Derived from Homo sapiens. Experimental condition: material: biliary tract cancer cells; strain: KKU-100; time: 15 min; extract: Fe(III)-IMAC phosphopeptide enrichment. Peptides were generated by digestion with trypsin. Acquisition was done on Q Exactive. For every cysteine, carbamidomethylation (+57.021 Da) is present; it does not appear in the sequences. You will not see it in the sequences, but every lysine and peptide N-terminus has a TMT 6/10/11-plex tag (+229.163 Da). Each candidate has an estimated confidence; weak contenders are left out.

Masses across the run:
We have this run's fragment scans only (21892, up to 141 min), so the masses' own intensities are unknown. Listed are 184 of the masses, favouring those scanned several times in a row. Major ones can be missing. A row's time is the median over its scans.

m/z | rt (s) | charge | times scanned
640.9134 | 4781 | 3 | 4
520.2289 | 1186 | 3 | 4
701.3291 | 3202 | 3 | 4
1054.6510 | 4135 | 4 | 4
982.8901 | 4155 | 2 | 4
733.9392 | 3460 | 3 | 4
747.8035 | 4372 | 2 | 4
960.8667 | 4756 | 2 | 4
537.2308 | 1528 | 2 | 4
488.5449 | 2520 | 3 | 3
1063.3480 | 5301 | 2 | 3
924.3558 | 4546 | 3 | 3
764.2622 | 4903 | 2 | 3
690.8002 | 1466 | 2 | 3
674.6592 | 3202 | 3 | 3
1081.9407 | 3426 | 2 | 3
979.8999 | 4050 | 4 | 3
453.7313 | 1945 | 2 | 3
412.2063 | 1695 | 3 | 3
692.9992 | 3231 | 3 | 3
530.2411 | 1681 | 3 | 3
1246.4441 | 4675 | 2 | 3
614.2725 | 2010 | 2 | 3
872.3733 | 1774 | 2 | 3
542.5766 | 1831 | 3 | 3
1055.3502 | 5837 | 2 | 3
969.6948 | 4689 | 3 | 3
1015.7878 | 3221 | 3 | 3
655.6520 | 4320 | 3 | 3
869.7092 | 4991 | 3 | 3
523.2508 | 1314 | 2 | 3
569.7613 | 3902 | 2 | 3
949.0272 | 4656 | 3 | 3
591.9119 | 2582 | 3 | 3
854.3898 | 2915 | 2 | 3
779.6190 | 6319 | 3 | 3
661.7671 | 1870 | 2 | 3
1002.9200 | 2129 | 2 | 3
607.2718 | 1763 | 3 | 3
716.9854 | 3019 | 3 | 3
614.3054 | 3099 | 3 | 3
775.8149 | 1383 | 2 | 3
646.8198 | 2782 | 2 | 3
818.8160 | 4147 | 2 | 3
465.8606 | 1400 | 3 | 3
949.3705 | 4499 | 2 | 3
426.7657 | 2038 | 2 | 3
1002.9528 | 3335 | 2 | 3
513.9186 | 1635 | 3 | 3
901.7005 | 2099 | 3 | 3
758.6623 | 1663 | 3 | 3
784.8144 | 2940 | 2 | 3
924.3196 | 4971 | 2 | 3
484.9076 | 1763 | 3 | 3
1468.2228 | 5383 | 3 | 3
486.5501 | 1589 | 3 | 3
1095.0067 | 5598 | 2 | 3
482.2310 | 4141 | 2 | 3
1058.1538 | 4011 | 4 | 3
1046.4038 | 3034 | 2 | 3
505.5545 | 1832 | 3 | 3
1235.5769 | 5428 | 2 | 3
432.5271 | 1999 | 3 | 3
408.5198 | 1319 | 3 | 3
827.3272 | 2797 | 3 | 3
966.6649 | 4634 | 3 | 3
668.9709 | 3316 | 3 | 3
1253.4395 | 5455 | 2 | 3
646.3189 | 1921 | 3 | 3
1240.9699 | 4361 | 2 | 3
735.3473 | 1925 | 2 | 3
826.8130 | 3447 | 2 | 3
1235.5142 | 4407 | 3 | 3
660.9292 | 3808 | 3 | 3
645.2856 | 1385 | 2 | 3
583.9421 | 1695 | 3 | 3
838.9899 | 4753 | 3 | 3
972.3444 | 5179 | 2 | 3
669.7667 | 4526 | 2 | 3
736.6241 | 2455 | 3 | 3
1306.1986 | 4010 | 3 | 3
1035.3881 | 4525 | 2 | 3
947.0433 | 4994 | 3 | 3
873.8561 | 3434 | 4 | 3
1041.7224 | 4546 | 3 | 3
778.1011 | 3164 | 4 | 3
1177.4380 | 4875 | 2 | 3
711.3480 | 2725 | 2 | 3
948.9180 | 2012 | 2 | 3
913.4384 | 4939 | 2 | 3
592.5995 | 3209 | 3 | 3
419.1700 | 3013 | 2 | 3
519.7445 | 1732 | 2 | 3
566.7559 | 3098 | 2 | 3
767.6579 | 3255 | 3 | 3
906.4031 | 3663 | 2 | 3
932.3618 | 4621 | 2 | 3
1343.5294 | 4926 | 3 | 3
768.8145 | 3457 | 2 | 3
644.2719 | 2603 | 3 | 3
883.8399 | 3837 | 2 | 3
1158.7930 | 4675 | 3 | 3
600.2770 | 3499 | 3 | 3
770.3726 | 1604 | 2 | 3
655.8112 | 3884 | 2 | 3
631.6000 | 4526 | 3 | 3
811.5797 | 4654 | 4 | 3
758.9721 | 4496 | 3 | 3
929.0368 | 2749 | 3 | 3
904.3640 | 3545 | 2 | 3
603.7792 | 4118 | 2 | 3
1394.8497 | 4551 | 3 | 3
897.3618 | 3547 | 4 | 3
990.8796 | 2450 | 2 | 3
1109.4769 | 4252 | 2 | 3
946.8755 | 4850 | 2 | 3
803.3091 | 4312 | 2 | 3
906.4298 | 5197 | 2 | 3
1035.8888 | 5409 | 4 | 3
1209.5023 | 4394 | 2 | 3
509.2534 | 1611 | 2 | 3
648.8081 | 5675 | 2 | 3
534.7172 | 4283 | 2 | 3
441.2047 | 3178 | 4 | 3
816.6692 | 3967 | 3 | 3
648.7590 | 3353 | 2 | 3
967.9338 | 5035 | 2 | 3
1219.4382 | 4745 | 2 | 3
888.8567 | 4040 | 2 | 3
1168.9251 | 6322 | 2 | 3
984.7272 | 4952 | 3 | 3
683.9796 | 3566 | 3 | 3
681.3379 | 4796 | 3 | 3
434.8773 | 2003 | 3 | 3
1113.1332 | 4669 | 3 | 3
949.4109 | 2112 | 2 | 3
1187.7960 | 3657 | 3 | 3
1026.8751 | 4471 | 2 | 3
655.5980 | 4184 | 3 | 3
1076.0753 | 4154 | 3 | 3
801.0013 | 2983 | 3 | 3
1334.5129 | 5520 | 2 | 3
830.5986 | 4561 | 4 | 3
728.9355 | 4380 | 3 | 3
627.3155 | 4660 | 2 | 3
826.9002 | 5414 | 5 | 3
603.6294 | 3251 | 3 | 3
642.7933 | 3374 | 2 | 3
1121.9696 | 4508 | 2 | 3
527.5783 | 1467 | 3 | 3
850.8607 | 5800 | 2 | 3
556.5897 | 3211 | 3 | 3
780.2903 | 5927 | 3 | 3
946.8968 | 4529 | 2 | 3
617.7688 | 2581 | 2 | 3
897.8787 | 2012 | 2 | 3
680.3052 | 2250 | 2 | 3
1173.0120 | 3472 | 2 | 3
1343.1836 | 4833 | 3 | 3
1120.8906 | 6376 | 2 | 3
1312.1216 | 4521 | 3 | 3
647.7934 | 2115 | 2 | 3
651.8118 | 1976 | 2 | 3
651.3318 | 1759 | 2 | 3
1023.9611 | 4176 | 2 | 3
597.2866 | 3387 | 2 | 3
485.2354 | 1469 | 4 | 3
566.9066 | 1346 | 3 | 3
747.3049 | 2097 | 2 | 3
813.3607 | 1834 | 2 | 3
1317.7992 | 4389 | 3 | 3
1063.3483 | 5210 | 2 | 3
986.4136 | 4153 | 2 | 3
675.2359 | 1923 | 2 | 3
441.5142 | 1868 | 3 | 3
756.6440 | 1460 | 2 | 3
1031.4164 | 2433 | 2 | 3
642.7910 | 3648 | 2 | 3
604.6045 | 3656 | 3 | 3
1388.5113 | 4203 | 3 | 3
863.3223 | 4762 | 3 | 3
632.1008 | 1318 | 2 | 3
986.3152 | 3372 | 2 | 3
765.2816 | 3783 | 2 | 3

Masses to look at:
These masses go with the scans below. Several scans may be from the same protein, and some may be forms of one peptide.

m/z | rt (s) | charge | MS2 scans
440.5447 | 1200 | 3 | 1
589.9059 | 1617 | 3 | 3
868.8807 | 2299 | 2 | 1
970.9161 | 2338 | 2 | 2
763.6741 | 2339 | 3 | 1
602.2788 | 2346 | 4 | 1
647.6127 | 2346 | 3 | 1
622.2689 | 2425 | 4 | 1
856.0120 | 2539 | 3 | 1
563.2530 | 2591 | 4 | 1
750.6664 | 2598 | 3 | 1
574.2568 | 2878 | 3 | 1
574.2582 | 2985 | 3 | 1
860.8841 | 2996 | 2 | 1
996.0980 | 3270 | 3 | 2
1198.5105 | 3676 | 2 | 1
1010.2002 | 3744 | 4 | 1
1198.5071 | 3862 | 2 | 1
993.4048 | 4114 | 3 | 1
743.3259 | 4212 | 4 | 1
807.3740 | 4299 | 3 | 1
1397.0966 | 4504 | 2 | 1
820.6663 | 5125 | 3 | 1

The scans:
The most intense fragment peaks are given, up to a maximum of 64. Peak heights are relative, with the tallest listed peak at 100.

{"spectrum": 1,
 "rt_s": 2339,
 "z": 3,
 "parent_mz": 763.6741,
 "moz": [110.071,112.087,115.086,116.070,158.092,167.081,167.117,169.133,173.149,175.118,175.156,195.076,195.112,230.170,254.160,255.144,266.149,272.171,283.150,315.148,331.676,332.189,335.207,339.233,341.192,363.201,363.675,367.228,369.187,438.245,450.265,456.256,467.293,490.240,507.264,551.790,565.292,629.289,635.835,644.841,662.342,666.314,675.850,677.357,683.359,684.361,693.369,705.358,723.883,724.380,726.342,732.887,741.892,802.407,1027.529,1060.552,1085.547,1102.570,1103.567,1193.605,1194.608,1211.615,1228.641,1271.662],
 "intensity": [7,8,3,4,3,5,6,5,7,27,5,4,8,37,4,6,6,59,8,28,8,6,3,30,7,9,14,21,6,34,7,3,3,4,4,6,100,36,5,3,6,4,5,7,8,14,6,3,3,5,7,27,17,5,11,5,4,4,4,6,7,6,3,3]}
Peaks accounted for:
110.07: imm. H
112.09: imm. R-NH3
158.09: y1-NH3
175.12: y1
230.17: tag ion
254.16: y2-H2O
255.14: y2-NH3
266.15: internal-PPA
272.17: y2
315.15: b3++
339.23: a1
341.19: y3-H3PO4
363.20: internal-PPPA
363.68: b4++
367.23: b1
438.25: y4-H3PO4
450.27: b2-CH4SO
565.29: b3-CH4SO
629.29: b3
662.34: b4-CH4SO
726.34: b4
Best hit: HM[+15.9949]DPPPAPVQDRS[+79.9663]PS[+79.9663]PR (prob. 90%)
From: Microtubule-associated protein 1B (MAP1B, P46821)

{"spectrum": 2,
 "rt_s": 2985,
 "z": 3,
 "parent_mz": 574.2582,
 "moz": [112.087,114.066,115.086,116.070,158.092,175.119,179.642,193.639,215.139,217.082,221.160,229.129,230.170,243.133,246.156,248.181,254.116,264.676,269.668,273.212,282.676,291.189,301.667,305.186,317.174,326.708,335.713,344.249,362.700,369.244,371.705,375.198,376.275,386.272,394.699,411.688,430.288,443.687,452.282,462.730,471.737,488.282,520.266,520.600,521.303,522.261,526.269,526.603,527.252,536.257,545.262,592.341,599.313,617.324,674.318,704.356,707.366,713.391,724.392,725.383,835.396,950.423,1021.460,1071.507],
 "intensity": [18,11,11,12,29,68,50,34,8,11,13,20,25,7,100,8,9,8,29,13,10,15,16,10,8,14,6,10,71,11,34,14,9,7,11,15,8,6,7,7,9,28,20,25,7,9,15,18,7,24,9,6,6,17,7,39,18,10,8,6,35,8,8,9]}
Peaks accounted for:
112.09: imm. R-NH3
158.09: y1-NH3
175.12: y1
193.64: b1++
229.13: y2-NH3
230.17: tag ion
246.16: y2
301.67: b3-H3PO4++
375.20: y3
386.27: b1
394.70: b5-H3PO4++
443.69: b5++
488.28: y4
599.31: y5-H2O
617.32: y5
704.36: y6
835.40: y7
950.42: y8
1021.46: y9
Best hit: RM[+15.9949]S[+79.9663]ADMSEIEAR (prob. 99%)
From: Mitogen-activated protein kinase kinase kinase 7 (MAP3K7, O43318)

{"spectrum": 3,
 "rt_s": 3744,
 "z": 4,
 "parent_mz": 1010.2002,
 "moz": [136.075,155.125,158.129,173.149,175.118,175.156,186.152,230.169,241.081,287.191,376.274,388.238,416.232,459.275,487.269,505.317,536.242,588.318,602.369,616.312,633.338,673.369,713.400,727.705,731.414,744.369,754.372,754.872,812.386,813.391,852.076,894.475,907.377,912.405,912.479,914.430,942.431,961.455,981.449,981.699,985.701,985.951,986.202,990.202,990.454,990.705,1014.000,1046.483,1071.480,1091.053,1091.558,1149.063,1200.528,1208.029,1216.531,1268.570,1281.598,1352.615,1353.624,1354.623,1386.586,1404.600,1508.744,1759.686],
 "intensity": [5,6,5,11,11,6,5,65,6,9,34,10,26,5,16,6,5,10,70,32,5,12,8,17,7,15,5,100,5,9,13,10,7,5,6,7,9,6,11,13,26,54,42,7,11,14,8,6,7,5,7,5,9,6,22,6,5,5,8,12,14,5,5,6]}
Peaks accounted for:
136.08: imm. Y
230.17: tag ion
287.19: b1
376.27: y1
388.24: a2
416.23: b2
459.28: a3
487.27: b3
505.32: y2
588.32: a4
602.37: y3
616.31: b4
673.37: internal-EDKA
713.40: y4-H2O
727.71: y14+++
731.41: y4
744.37: b5
754.87: y10++
812.39: y11++
813.39: b6-H3PO4
852.08: y17+++
894.48: y5
942.43: b7-H3PO4
985.70: p-H3PO4++++
985.95: p-H3PO4++++ M+1
986.20: p-H3PO4++++ M+2
1071.48: b8-H3PO4
1091.05: y14++
1091.56: y14++ M+1
1200.53: b9-H3PO4
1216.53: b18-H3PO4++
1281.60: y8
1386.59: b11-H3PO4
1508.74: y10
1759.69: b14-H3PO4
Best hit: GEAEQS[+79.9663]EEEADEEDKAEDAREEEYEPEK (prob. 99%)
From: Microtubule-associated protein 1B (MAP1B, P46821)

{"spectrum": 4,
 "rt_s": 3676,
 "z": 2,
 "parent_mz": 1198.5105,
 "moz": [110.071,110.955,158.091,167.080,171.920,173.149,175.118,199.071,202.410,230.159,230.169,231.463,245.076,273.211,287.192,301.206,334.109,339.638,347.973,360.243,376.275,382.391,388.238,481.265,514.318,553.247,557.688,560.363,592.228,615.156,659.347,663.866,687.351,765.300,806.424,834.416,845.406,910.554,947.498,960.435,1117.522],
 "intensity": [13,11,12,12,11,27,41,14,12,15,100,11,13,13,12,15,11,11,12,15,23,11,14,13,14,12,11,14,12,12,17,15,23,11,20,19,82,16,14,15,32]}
Peaks accounted for:
158.09: y1-NH3
175.12: y1
230.17: tag ion
273.21: a1
301.21: b1
360.24: a2
388.24: b2
659.35: y5
845.41: y7
960.44: y8
Best hit: ASM[+15.9949]S[+79.9663]EFLESEDGEVEQQR (prob. 70%); else ASM[+15.9949]SEFLES[+79.9663]EDGEVEQQR (prob. 20%)
The fragments leave the site open.
From: Polycomb protein SUZ12 (SUZ12, Q15022)

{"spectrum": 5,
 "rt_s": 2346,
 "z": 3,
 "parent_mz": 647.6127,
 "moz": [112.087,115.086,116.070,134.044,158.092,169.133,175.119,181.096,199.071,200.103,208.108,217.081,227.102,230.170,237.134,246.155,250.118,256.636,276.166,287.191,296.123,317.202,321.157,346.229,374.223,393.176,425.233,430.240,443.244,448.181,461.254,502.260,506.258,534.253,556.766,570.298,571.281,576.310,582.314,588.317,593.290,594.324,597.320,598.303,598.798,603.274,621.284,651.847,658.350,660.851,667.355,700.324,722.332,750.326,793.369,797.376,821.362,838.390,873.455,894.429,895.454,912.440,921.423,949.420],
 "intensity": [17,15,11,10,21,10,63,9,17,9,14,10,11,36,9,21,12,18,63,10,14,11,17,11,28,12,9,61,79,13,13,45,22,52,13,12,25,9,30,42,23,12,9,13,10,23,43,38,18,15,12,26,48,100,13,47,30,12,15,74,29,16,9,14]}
Peaks accounted for:
112.09: imm. R-NH3
158.09: y1-NH3
175.12: y1
199.07: internal-SE-H2O
200.10: internal-AQ
217.08: internal-SE
227.10: internal-PE
230.17: tag ion
276.17: y2
317.20: b1
346.23: a2
374.22: b2
448.18: y7++
502.26: y4
506.26: a3
534.25: b3
571.28: y5-H3PO4
593.29: a4
603.27: b4-H2O
621.28: b4
700.32: y6-H3PO4
722.33: a5
750.33: b5
793.37: a6
797.38: y7-H3PO4
821.36: b6
894.43: y8-H3PO4
921.42: a7
949.42: b7
Best hit: SGCSEAQPPES[+79.9663]PETR (prob. 99%)
From: Transforming acidic coiled-coil-containing protein 3 (TACC3, Q9Y6A5)

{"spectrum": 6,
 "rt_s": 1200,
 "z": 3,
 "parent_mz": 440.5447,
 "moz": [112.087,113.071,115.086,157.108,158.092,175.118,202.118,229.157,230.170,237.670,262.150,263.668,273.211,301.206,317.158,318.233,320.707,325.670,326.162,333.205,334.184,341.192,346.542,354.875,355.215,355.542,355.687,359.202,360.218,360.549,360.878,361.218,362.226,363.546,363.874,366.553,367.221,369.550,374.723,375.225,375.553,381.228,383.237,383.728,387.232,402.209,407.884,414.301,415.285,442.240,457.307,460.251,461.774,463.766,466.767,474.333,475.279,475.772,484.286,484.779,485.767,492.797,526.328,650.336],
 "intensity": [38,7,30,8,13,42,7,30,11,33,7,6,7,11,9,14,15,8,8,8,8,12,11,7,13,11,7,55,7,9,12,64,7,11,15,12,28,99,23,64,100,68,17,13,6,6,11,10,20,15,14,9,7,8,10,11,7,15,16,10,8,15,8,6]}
Peaks accounted for:
112.09: imm. R-NH3
157.11: y1-H2O
158.09: y1-NH3
175.12: y1
229.16: b2++
230.17: tag ion
262.15: y2
263.67: b3-H3PO4++
273.21: a1
301.21: b1
341.19: y3-H2O
359.20: y3
407.88: p-H3PO4+++
442.24: y4-H3PO4
457.31: b2
526.33: b3-H3PO4
Best hit: ARS[+79.9663]RT[+79.9663]PSR (prob. 98%)
From: Protein SON (SON, P18583)

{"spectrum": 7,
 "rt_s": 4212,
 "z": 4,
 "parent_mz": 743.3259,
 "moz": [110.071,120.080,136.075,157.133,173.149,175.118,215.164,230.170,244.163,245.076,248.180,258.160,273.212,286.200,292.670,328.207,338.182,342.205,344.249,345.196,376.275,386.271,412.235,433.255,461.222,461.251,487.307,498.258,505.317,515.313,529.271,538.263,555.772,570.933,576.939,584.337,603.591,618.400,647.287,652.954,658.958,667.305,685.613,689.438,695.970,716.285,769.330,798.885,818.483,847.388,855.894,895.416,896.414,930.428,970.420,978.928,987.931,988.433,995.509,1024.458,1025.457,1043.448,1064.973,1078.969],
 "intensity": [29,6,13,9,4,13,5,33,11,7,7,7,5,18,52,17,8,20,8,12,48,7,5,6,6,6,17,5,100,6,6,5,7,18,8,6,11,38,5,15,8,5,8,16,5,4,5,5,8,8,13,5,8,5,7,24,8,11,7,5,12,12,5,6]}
Peaks accounted for:
230.17: tag ion
245.08: internal-ED
258.16: b2++
292.67: b3-H3PO4++
342.21: b4-H3PO4++
376.28: y1
386.27: b1
461.22: b6-H3PO4++
487.31: y2-H2O
505.32: y2
515.31: b2
584.34: b3-H3PO4
618.40: y3
689.44: y4
818.48: y5
Best hit: RES[+79.9663]VAS[+79.9663]GDDRAEEDMDEAIEK (prob. 99%)
From: Microtubule-associated protein 1B (MAP1B, P46821)

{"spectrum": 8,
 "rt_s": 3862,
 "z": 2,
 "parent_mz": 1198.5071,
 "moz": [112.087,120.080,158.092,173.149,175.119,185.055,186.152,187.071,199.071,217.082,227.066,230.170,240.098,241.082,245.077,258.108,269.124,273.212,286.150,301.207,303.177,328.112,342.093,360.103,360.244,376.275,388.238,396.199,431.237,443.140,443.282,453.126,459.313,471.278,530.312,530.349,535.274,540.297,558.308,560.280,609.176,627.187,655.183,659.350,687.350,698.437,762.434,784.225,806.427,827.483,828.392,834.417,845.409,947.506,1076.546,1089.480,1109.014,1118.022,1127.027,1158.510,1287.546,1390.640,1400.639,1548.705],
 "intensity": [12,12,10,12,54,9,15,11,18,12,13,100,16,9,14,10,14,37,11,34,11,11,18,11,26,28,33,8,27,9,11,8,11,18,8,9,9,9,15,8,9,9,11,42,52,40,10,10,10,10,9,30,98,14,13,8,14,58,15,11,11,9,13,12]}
Peaks accounted for:
112.09: imm. R-NH3
120.08: imm. F
158.09: y1-NH3
175.12: y1
230.17: tag ion
273.21: a1
286.15: y2-NH3
301.21: b1
303.18: y2
360.24: a2
388.24: b2
431.24: y3
471.28: b3-CH4SO
535.27: b3
558.31: b4-CH4SO
560.28: y4
659.35: y5
687.35: b5-CH4SO
834.42: b6-CH4SO
845.41: y7
947.51: b7-CH4SO
1076.55: b8-CH4SO
1089.48: y9
1158.51: y10-H3PO4
1287.55: y11-H3PO4
1400.64: y12-H3PO4
Best hit: ASM[+15.9949]SEFLES[+79.9663]EDGEVEQQR (prob. 85%); else ASM[+15.9949]S[+79.9663]EFLESEDGEVEQQR (prob. 15%)
The fragments leave the site open.
From: Polycomb protein SUZ12 (SUZ12, Q15022)

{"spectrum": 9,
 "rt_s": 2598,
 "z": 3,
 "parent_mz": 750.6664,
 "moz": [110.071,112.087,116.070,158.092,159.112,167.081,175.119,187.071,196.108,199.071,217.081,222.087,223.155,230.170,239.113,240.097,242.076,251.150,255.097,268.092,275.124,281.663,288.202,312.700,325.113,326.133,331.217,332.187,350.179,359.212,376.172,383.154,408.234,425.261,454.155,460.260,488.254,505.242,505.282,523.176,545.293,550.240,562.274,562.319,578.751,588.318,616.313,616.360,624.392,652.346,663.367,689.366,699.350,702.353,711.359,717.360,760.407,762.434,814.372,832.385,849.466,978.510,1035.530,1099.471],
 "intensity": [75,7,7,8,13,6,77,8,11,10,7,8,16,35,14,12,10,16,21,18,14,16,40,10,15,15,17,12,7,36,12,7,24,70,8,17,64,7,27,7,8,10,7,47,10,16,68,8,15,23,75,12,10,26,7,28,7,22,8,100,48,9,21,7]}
Peaks accounted for:
110.07: imm. H
112.09: imm. R-NH3
158.09: y1-NH3
175.12: y1
187.07: internal-GE
199.07: internal-TD-H2O
217.08: internal-TD
223.16: internal-HI-CO
230.17: tag ion
239.11: internal-TH
251.15: internal-HI
275.12: internal-HH
281.66: y4++
288.20: y2
331.22: a1
332.19: y5++
359.21: b1
376.17: internal-THH
408.23: y3-NH3
425.26: y3
460.26: a2
488.25: b2
545.29: y4-NH3
562.32: y4
588.32: a3
616.31: b3
663.37: y5
689.37: a4
699.35: b4-H2O
717.36: b4
762.43: y6
814.37: b5-H2O
832.39: b5
849.47: y7
978.51: y8
1035.53: y9
Best hit: EEQTDTS[+79.9663]DGESVTHHIR (prob. 60%); else EEQTDT[+79.9663]SDGESVTHHIR (prob. 40%)
The fragments leave the site open.
From: Guanine nucleotide-binding protein-like 1 (GNL1, P36915)

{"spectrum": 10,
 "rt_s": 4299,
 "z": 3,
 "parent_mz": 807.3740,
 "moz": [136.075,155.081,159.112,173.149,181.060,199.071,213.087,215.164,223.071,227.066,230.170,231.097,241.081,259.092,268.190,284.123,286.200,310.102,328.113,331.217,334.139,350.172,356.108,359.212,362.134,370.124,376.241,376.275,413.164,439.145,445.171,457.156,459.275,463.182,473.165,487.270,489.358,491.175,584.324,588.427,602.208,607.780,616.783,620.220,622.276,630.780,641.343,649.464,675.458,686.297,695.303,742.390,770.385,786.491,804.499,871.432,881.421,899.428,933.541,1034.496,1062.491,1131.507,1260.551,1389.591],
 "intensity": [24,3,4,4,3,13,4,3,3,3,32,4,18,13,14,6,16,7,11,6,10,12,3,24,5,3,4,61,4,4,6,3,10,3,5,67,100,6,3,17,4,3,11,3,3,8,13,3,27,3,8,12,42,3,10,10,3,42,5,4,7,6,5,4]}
Peaks accounted for:
136.08: imm. Y
155.08: internal-PG
230.17: tag ion
231.10: internal-EE-CO
241.08: internal-EE-H2O
259.09: internal-EE
284.12: internal-PGE
286.20: y3-NH3++
331.22: a1
359.21: b1
376.28: y1
413.16: internal-PGEE
459.28: a2
487.27: b2
489.36: y2
584.32: b3
588.43: y3
641.34: b4
675.46: y4
742.39: a5
770.39: b5
786.49: y5-H2O
804.50: y5
871.43: a6
881.42: b6-H2O
899.43: b6
933.54: y6
1034.50: a7
1062.49: b7
1131.51: b8-H3PO4
1260.55: b9-H3PO4
1389.59: b10-H3PO4
Best hit: EQPGEEYS[+79.9663]EEEESVLK (prob. 99%)
From: Serine/threonine-protein kinase Nek1 (NEK1, Q96PY6)

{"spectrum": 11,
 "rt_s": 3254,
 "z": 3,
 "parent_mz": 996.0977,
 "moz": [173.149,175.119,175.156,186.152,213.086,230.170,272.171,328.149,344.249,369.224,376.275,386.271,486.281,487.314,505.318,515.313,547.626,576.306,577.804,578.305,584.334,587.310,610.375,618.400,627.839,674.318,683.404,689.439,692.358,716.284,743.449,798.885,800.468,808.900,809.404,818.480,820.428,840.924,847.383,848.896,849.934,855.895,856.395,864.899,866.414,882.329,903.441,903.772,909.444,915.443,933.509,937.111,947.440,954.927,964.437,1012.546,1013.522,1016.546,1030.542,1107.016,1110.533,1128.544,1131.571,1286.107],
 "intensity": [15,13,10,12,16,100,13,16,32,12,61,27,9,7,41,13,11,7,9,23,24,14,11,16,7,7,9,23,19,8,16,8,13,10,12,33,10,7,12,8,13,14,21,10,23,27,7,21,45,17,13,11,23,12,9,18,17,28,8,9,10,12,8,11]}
Relative to scan 7, the neutral mass is about 16.00 Da heavier. Shared peaks include that scan's b1, b2, y1, y2, y3, y4 and y5.
Peaks accounted for:
230.17: tag ion
376.28: y1
386.27: b1
487.31: a2
505.32: y2
515.31: b2
584.33: b3-H3PO4
618.40: y3
683.40: b4-H3PO4
689.44: y4
800.47: y5-H2O
818.48: y5
933.51: y6
1016.55: y7-CH4SO
1131.57: y8-CH4SO
Best hit: RES[+79.9663]VAS[+79.9663]GDDRAEEDM[+15.9949]DEAIEK (prob. 99%)
From: Microtubule-associated protein 1B (MAP1B, P46821)

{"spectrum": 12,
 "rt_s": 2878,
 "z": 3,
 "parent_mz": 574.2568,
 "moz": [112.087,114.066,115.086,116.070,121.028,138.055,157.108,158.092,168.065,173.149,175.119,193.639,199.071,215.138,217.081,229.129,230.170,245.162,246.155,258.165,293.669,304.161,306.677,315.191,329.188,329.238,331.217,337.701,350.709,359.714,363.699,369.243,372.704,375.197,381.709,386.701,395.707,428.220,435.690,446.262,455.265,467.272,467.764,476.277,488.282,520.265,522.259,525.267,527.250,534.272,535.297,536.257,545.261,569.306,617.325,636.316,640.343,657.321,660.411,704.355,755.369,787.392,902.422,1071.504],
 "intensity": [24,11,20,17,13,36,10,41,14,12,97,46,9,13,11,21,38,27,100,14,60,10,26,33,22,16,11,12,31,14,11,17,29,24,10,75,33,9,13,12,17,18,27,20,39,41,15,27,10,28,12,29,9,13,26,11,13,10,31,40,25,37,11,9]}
The same precursor as scan 2, but 2 min earlier. A modification may sit on another residue here, which would move the fragments between the two sites. Recurring here: scan 2's b1++, y1, y2, y3, y4, y5 and y6.
Peaks accounted for:
112.09: imm. R-NH3
157.11: y1-H2O
158.09: y1-NH3
175.12: y1
193.64: b1++
229.13: y2-NH3
230.17: tag ion
246.16: y2
293.67: b3-H3PO4++
329.19: b4-H3PO4++
375.20: y3
386.70: b5-H3PO4++
435.69: b5++
488.28: y4
617.33: y5
704.36: y6
787.39: y7-CH4SO
902.42: y8-CH4SO
Best hit: RMS[+79.9663]ADM[+15.9949]SEIEAR (prob. 99%)
From: Mitogen-activated protein kinase kinase kinase 7 (MAP3K7, O43318)

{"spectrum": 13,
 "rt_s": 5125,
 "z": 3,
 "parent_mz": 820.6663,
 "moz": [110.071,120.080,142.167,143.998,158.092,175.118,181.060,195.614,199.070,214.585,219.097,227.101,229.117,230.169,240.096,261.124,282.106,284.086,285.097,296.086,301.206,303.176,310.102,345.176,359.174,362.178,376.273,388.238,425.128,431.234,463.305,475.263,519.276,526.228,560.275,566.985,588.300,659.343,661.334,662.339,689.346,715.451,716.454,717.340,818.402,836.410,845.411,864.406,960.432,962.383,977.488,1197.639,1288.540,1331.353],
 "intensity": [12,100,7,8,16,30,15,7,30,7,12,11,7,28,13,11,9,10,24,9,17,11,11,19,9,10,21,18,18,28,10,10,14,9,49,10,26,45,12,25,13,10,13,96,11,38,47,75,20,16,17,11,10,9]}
Against scan 8, the neutral mass is about 63.98 Da heavier. Recurring here: that scan's b1, b2, y1, y2, y3, y4, y5 and y7.
Peaks accounted for:
120.08: imm. F
158.09: y1-NH3
175.12: y1
229.12: internal-EV
230.17: tag ion
301.21: b1
303.18: y2
388.24: b2
431.23: y3
519.28: b3
560.28: y4
588.30: b4-H3PO4
659.34: y5
717.34: b5-H3PO4
845.41: y7
864.41: b6-H3PO4
960.43: y8
962.38: b6
977.49: b7-H3PO4
Best hit: ASMS[+79.9663]EFLES[+79.9663]EDGEVEQQR (prob. 99%)
From: Polycomb protein SUZ12 (SUZ12, Q15022)

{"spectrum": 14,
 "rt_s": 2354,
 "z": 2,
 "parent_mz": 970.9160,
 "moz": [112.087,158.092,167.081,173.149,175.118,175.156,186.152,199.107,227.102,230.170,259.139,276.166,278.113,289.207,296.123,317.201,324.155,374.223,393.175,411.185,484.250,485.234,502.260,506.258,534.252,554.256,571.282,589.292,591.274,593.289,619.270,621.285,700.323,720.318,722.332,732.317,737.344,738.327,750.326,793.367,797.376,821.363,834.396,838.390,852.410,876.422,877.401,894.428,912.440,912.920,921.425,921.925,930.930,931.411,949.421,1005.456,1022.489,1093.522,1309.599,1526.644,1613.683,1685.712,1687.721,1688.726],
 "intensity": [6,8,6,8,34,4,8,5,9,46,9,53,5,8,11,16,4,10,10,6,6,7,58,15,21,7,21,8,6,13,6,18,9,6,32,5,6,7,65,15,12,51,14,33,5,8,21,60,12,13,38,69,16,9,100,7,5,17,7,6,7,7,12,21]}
Same neutral mass as scan 5, in a different charge state and at about the same time. Shared peaks include scan 5's b3, b4, b5, b6, b7, y1, y2 and y4.
Peaks accounted for:
112.09: imm. R-NH3
158.09: y1-NH3
175.12: y1
199.11: internal-PE-CO
227.10: internal-PE
230.17: tag ion
259.14: y2-NH3
276.17: y2
289.21: a1
317.20: b1
324.16: internal-PPE
374.22: b2
484.25: y4-H2O
485.23: y4-NH3
502.26: y4
506.26: a3
534.25: b3
571.28: y5-H3PO4
593.29: a4
621.29: b4
700.32: y6-H3PO4
722.33: a5
732.32: b5-H2O
750.33: b5
793.37: a6
797.38: y7-H3PO4
821.36: b6
894.43: y8-H3PO4
921.43: a7
921.93: p-H3PO4++
931.41: b7-H2O
949.42: b7
1022.49: y9-H3PO4
1093.52: y10-H3PO4
1309.60: y12-H3PO4
1526.64: y14-H3PO4
Best hit: SGCSEAQPPES[+79.9663]PETR (prob. 99%)
From: Transforming acidic coiled-coil-containing protein 3 (TACC3, Q9Y6A5)

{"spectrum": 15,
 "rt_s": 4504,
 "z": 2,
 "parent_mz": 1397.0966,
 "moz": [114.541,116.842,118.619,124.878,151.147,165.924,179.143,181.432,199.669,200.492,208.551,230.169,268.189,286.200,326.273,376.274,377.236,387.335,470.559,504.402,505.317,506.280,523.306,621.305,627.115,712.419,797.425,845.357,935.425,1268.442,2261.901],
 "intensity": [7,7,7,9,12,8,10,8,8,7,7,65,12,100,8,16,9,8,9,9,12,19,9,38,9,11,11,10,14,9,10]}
Peaks accounted for:
230.17: tag ion
376.27: y1
377.24: b1
505.32: y2
506.28: b2
621.31: b3
797.43: y4
935.43: b7
Best hit: FEDEGAGFEESS[+79.9663]ETGDYEEK (prob. 30%); else FEDEGAGFEES[+79.9663]SETGDYEEK (prob. 30%); else FEDEGAGFEESSET[+79.9663]GDYEEK (prob. 25%)
The fragments leave the site open.
From: Microtubule-associated protein 1B (MAP1B, P46821)

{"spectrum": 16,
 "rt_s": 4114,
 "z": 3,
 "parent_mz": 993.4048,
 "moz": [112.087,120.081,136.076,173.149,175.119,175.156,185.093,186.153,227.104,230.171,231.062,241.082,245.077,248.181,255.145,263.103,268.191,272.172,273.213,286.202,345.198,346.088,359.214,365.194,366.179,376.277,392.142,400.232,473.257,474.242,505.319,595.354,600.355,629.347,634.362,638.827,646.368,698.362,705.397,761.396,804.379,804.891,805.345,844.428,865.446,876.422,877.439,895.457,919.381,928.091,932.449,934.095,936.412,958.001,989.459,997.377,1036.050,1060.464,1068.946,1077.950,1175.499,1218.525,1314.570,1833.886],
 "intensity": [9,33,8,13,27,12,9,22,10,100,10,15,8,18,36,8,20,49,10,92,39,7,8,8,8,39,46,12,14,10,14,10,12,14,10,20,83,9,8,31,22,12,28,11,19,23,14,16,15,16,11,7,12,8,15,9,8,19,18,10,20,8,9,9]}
Peaks accounted for:
112.09: imm. R-NH3
120.08: imm. F
175.12: y1
230.17: tag ion
255.15: y2-NH3
272.17: y2
345.20: b1
346.09: internal-DDD
400.23: y3
474.24: b2
629.35: y5-NH3
646.37: y5
761.40: y6
876.42: y7
1060.46: y9-H2O
1175.50: y10-H2O
Best hit: N[+0.9840]ES[+79.9663]EDNKFS[+79.9663]DDSDDDFVQPR (prob. 45%); else NES[+79.9663]EDNKFSDDS[+79.9663]DDDFVQPR with an M+1 precursor (prob. 30%)
From: Transcription intermediary factor 1-alpha (TRIM24, O15164), if the peptide is right

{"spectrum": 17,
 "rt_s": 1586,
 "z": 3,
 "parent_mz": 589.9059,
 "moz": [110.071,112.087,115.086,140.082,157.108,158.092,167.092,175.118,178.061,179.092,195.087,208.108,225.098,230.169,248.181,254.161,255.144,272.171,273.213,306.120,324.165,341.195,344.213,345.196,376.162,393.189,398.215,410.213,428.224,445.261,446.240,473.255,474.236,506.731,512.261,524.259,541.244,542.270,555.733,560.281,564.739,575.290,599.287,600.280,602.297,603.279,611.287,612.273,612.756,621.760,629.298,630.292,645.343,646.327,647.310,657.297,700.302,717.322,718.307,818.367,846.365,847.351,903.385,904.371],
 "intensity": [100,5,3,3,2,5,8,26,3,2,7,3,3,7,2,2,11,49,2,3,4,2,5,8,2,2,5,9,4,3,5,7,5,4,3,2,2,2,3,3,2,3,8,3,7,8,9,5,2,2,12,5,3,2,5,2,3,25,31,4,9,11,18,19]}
Peaks accounted for: none made
Best hit: none found

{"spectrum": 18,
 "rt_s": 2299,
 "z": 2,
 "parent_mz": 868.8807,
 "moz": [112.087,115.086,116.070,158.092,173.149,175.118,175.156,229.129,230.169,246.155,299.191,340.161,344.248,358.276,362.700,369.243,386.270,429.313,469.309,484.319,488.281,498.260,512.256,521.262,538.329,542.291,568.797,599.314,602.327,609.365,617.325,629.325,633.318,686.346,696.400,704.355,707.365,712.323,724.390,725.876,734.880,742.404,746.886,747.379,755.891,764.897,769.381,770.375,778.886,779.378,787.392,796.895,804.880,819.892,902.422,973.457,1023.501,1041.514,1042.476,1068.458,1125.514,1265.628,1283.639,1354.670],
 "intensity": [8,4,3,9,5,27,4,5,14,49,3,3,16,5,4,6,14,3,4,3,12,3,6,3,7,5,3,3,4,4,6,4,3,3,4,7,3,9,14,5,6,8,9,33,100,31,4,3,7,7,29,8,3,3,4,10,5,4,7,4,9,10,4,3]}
Compared with scan 2, the neutral mass is about 15.99 Da heavier. Shared peaks include that scan's b1, y1, y2, y4, y5 and y6.
Peaks accounted for:
112.09: imm. R-NH3
158.09: y1-NH3
175.12: y1
229.13: y2-NH3
230.17: tag ion
246.16: y2
358.28: a1
386.27: b1
469.31: b2-CH4SO
488.28: y4
599.31: y5-H2O
602.33: b3-H3PO4
617.33: y5
686.35: y6-H2O
704.36: y6
787.39: y7-CH4SO
819.89: p-H3PO4++
902.42: y8-CH4SO
973.46: y9-CH4SO
Best hit: RM[+15.9949]S[+79.9663]ADM[+15.9949]SEIEAR (prob. 65%); else RM[+15.9949]SADM[+15.9949]S[+79.9663]EIEAR (prob. 30%)
The fragments leave the site open.
From: Mitogen-activated protein kinase kinase kinase 7 (MAP3K7, O43318)

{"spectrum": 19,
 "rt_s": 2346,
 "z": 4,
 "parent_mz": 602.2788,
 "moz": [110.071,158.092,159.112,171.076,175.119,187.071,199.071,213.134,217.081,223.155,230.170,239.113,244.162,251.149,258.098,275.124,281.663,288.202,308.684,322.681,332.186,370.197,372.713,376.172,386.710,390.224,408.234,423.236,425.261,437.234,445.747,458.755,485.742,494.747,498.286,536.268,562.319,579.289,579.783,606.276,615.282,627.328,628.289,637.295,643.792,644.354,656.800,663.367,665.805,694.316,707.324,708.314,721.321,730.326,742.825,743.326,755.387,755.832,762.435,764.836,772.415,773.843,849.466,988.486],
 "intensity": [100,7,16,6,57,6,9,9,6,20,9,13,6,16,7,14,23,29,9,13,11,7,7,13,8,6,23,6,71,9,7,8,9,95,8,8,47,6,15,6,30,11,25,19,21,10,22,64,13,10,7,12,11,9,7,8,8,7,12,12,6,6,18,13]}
Peaks accounted for:
110.07: imm. H
158.09: y1-NH3
175.12: y1
187.07: internal-GE
199.07: internal-TD-H2O
213.13: y3++
217.08: internal-TD
223.16: internal-HI-CO
230.17: tag ion
239.11: internal-TH
251.15: internal-HI
275.12: internal-HH
281.66: y4++
288.20: y2
322.68: b3++
332.19: y5++
372.71: y6-H2O++
376.17: internal-THH
386.71: b4++
408.23: y3-NH3
425.26: y3
437.23: b5++
485.74: b6-H2O++
494.75: b6++
498.29: b2-NH3
536.27: b7-H3PO4++
562.32: y4
579.78: b8-H3PO4++
627.33: b3-NH3
637.30: b9-H3PO4++
644.35: b3
663.37: y5
665.81: b10-H3PO4++
730.33: b11-H3PO4++
755.39: b4-NH3
762.44: y6
772.42: b4
773.84: b12-H3PO4++
849.47: y7
988.49: b6
Best hit: REEQTDT[+79.9663]SDGESVTHHIR (prob. 55%); else REEQTDTS[+79.9663]DGESVTHHIR (prob. 45%)
The fragments leave the site open.
From: Guanine nucleotide-binding protein-like 1 (GNL1, P36915)

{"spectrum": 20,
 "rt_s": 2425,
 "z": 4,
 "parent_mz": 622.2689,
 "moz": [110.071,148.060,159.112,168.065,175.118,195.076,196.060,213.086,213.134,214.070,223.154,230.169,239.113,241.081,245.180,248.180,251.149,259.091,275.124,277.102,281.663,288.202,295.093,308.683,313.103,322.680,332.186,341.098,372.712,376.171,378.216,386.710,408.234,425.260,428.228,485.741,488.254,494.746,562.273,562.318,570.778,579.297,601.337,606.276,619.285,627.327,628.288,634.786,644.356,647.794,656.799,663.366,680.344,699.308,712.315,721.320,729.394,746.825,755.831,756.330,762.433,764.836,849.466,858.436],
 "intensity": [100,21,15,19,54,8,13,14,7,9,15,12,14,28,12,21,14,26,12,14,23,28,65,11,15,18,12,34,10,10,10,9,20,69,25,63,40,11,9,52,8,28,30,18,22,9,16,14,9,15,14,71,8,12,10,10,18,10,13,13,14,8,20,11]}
Peaks accounted for:
110.07: imm. H
175.12: y1
213.13: y3++
223.15: internal-HI-CO
230.17: tag ion
239.11: internal-TH
241.08: internal-EE-H2O
251.15: internal-HI
259.09: internal-EE
275.12: internal-HH
281.66: y4++
288.20: y2
322.68: b3++
332.19: y5++
372.71: y6-H2O++
376.17: internal-THH
386.71: b4++
408.23: y3-NH3
425.26: y3
428.23: b5-H3PO4++
485.74: b6-H3PO4++
562.32: y4
627.33: b3-NH3
644.36: b3
663.37: y5
762.43: y6
849.47: y7
Best hit: REEQT[+79.9663]DTS[+79.9663]DGESVTHHIR (prob. 50%); else REEQT[+79.9663]DT[+79.9663]SDGESVTHHIR (prob. 45%)
The fragments leave the site open.
From: Guanine nucleotide-binding protein-like 1 (GNL1, P36915)

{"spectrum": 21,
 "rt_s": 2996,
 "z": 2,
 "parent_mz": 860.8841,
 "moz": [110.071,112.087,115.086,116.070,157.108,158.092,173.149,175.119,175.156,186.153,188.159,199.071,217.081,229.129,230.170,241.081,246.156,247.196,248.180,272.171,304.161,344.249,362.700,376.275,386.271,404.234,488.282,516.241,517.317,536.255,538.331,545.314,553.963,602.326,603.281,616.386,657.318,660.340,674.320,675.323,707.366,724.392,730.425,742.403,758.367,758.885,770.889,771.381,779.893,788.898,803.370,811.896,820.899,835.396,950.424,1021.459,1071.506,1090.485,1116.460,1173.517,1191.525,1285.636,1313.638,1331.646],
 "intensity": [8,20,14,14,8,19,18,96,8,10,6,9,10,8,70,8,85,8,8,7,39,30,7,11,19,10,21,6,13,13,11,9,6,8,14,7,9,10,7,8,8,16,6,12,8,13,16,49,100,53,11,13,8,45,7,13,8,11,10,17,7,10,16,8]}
The same neutral mass as scan 2, at another charge and at about the same time. Shared peaks include scan 2's b1, y1, y2, y4, y7, y8 and y9.
Peaks accounted for:
112.09: imm. R-NH3
157.11: y1-H2O
158.09: y1-NH3
175.12: y1
229.13: y2-NH3
230.17: tag ion
246.16: y2
386.27: b1
488.28: y4
602.33: b3-H3PO4
811.90: p-H3PO4++
835.40: y7
950.42: y8
1021.46: y9
1090.49: y10-H3PO4
Best hit: RM[+15.9949]S[+79.9663]ADMSEIEAR (prob. 99%)
From: Mitogen-activated protein kinase kinase kinase 7 (MAP3K7, O43318)

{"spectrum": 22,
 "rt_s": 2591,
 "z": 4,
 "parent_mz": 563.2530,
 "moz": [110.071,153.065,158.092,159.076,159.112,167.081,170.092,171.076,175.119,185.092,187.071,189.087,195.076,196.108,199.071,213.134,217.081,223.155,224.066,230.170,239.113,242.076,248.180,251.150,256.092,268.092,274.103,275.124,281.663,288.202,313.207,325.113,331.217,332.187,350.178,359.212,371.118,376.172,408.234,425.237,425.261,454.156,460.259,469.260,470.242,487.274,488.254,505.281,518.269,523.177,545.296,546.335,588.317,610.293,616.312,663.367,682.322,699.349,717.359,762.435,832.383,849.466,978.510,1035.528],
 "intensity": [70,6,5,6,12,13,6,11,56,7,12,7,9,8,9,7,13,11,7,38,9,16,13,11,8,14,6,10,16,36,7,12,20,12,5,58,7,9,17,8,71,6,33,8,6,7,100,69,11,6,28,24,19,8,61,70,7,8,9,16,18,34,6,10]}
Peaks accounted for:
110.07: imm. H
158.09: y1-NH3
159.08: internal-GE-CO
175.12: y1
187.07: internal-GE
189.09: internal-TD-CO
199.07: internal-TD-H2O
213.13: y3++
217.08: internal-TD
223.16: internal-HI-CO
230.17: tag ion
239.11: internal-TH
251.15: internal-HI
256.09: internal-GES-H2O
274.10: internal-GES
275.12: internal-HH
281.66: y4++
288.20: y2
331.22: a1
332.19: y5++
359.21: b1
376.17: internal-THH
408.23: y3-NH3
425.24: y7++
425.26: y3
460.26: a2
470.24: b2-H2O
488.25: b2
518.27: y9++
545.30: y4-NH3
588.32: a3
610.29: y11-H3PO4++
616.31: b3
663.37: y5
699.35: b4-H2O
717.36: b4
762.44: y6
832.38: b5
849.47: y7
978.51: y8
1035.53: y9
Best hit: EEQTDTS[+79.9663]DGESVTHHIR (prob. 90%); else EEQTDT[+79.9663]SDGESVTHHIR (prob. 10%)
The fragments leave the site open.
From: Guanine nucleotide-binding protein-like 1 (GNL1, P36915)

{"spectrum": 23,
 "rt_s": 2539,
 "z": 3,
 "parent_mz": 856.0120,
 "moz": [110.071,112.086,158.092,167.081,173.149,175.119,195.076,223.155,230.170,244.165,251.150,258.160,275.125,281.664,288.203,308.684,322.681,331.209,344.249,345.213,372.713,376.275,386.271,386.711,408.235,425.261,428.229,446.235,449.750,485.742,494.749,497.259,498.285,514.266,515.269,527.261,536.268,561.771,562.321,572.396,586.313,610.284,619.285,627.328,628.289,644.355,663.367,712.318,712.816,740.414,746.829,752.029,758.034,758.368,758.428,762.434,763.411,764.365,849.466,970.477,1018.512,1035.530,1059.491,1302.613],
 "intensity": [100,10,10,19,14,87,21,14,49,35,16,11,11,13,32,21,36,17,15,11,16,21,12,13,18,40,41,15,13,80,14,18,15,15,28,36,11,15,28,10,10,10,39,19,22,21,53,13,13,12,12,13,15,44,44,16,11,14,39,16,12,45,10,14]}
Compared with scan 22, the neutral mass is about 316.03 Da heavier. Shared peaks include that scan's y1, y2, y3, y4++, y5, y6, y7 and y9.
Peaks accounted for:
110.07: imm. H
112.09: imm. R-NH3
158.09: y1-NH3
175.12: y1
223.16: internal-HI-CO
230.17: tag ion
251.15: internal-HI
258.16: b2++
275.13: internal-HH
281.66: y4++
288.20: y2
322.68: b3++
372.71: y6-H2O++
386.27: b1
386.71: b4++
408.24: y3-NH3
425.26: y3
428.23: b5-H3PO4++
485.74: b6-H3PO4++
498.29: b2-NH3
562.32: y4
627.33: b3-NH3
644.36: b3
663.37: y5
762.43: y6
849.47: y7
970.48: b6-H3PO4
1018.51: y9-NH3
1035.53: y9
Best hit: REEQT[+79.9663]DT[+79.9663]S[+79.9663]DGESVTHHIR (prob. 99%)
From: Guanine nucleotide-binding protein-like 1 (GNL1, P36915)

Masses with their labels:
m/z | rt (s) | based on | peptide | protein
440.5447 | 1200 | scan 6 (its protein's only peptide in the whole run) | ARS[+79.9663]RT[+79.9663]PSR | SON (rests on one peptide)
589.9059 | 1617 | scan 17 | unknown | -
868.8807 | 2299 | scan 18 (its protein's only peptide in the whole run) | RM[+15.9949]S[+79.9663]ADM[+15.9949]SEIEAR (site uncertain) | MAP3K7 (rests on one peptide)
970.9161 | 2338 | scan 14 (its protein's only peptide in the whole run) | SGCSEAQPPES[+79.9663]PETR | TACC3 (rests on one peptide)
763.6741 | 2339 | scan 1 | HM[+15.9949]DPPPAPVQDRS[+79.9663]PS[+79.9663]PR | MAP1B
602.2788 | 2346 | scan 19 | REEQTDT[+79.9663]SDGESVTHHIR (site uncertain) | GNL1
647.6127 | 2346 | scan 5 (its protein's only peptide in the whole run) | SGCSEAQPPES[+79.9663]PETR | TACC3 (rests on one peptide)
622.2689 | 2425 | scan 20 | REEQT[+79.9663]DTS[+79.9663]DGESVTHHIR (site uncertain) | GNL1
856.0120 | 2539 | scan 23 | REEQT[+79.9663]DT[+79.9663]S[+79.9663]DGESVTHHIR | GNL1
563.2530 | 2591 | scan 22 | EEQTDTS[+79.9663]DGESVTHHIR (site uncertain) | GNL1
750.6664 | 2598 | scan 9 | EEQTDTS[+79.9663]DGESVTHHIR (site uncertain) | GNL1
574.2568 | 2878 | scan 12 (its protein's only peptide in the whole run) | RMS[+79.9663]ADM[+15.9949]SEIEAR | MAP3K7 (rests on one peptide)
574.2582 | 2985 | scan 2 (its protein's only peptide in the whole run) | RM[+15.9949]S[+79.9663]ADMSEIEAR | MAP3K7 (rests on one peptide)
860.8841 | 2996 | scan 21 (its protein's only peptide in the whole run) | RM[+15.9949]S[+79.9663]ADMSEIEAR | MAP3K7 (rests on one peptide)
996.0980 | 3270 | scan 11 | RES[+79.9663]VAS[+79.9663]GDDRAEEDM[+15.9949]DEAIEK | MAP1B
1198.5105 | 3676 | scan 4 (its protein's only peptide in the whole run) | ASM[+15.9949]S[+79.9663]EFLESEDGEVEQQR (site uncertain) | SUZ12 (rests on one peptide)
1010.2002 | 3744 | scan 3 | GEAEQS[+79.9663]EEEADEEDKAEDAREEEYEPEK | MAP1B
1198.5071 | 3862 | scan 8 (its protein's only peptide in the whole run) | ASM[+15.9949]SEFLES[+79.9663]EDGEVEQQR (site uncertain) | SUZ12 (rests on one peptide)
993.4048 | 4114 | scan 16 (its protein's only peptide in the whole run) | N[+0.9840]ES[+79.9663]EDNKFS[+79.9663]DDSDDDFVQPR (only a guess) | TRIM24, if the peptide is right (rests on one peptide)
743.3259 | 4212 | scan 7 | RES[+79.9663]VAS[+79.9663]GDDRAEEDMDEAIEK | MAP1B
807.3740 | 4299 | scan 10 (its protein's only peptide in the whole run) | EQPGEEYS[+79.9663]EEEESVLK | NEK1 (rests on one peptide)
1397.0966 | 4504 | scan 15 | FEDEGAGFEESS[+79.9663]ETGDYEEK (site uncertain) | MAP1B
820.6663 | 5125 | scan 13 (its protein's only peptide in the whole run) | ASMS[+79.9663]EFLES[+79.9663]EDGEVEQQR | SUZ12 (rests on one peptide)

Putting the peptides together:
- Scans 1, 3, 7, 11 and 15: 4 peptides of Microtubule-associated protein 1B (MAP1B, P46821). These scans cover residues 926-945, 990-1038 and 2197-2213 of its 2468 residues.
- Scans 9, 19, 20, 22 and 23: 2 peptides of Guanine nucleotide-binding protein-like 1 (GNL1, P36915). These scans cover residues 44-61 of its 607 residues.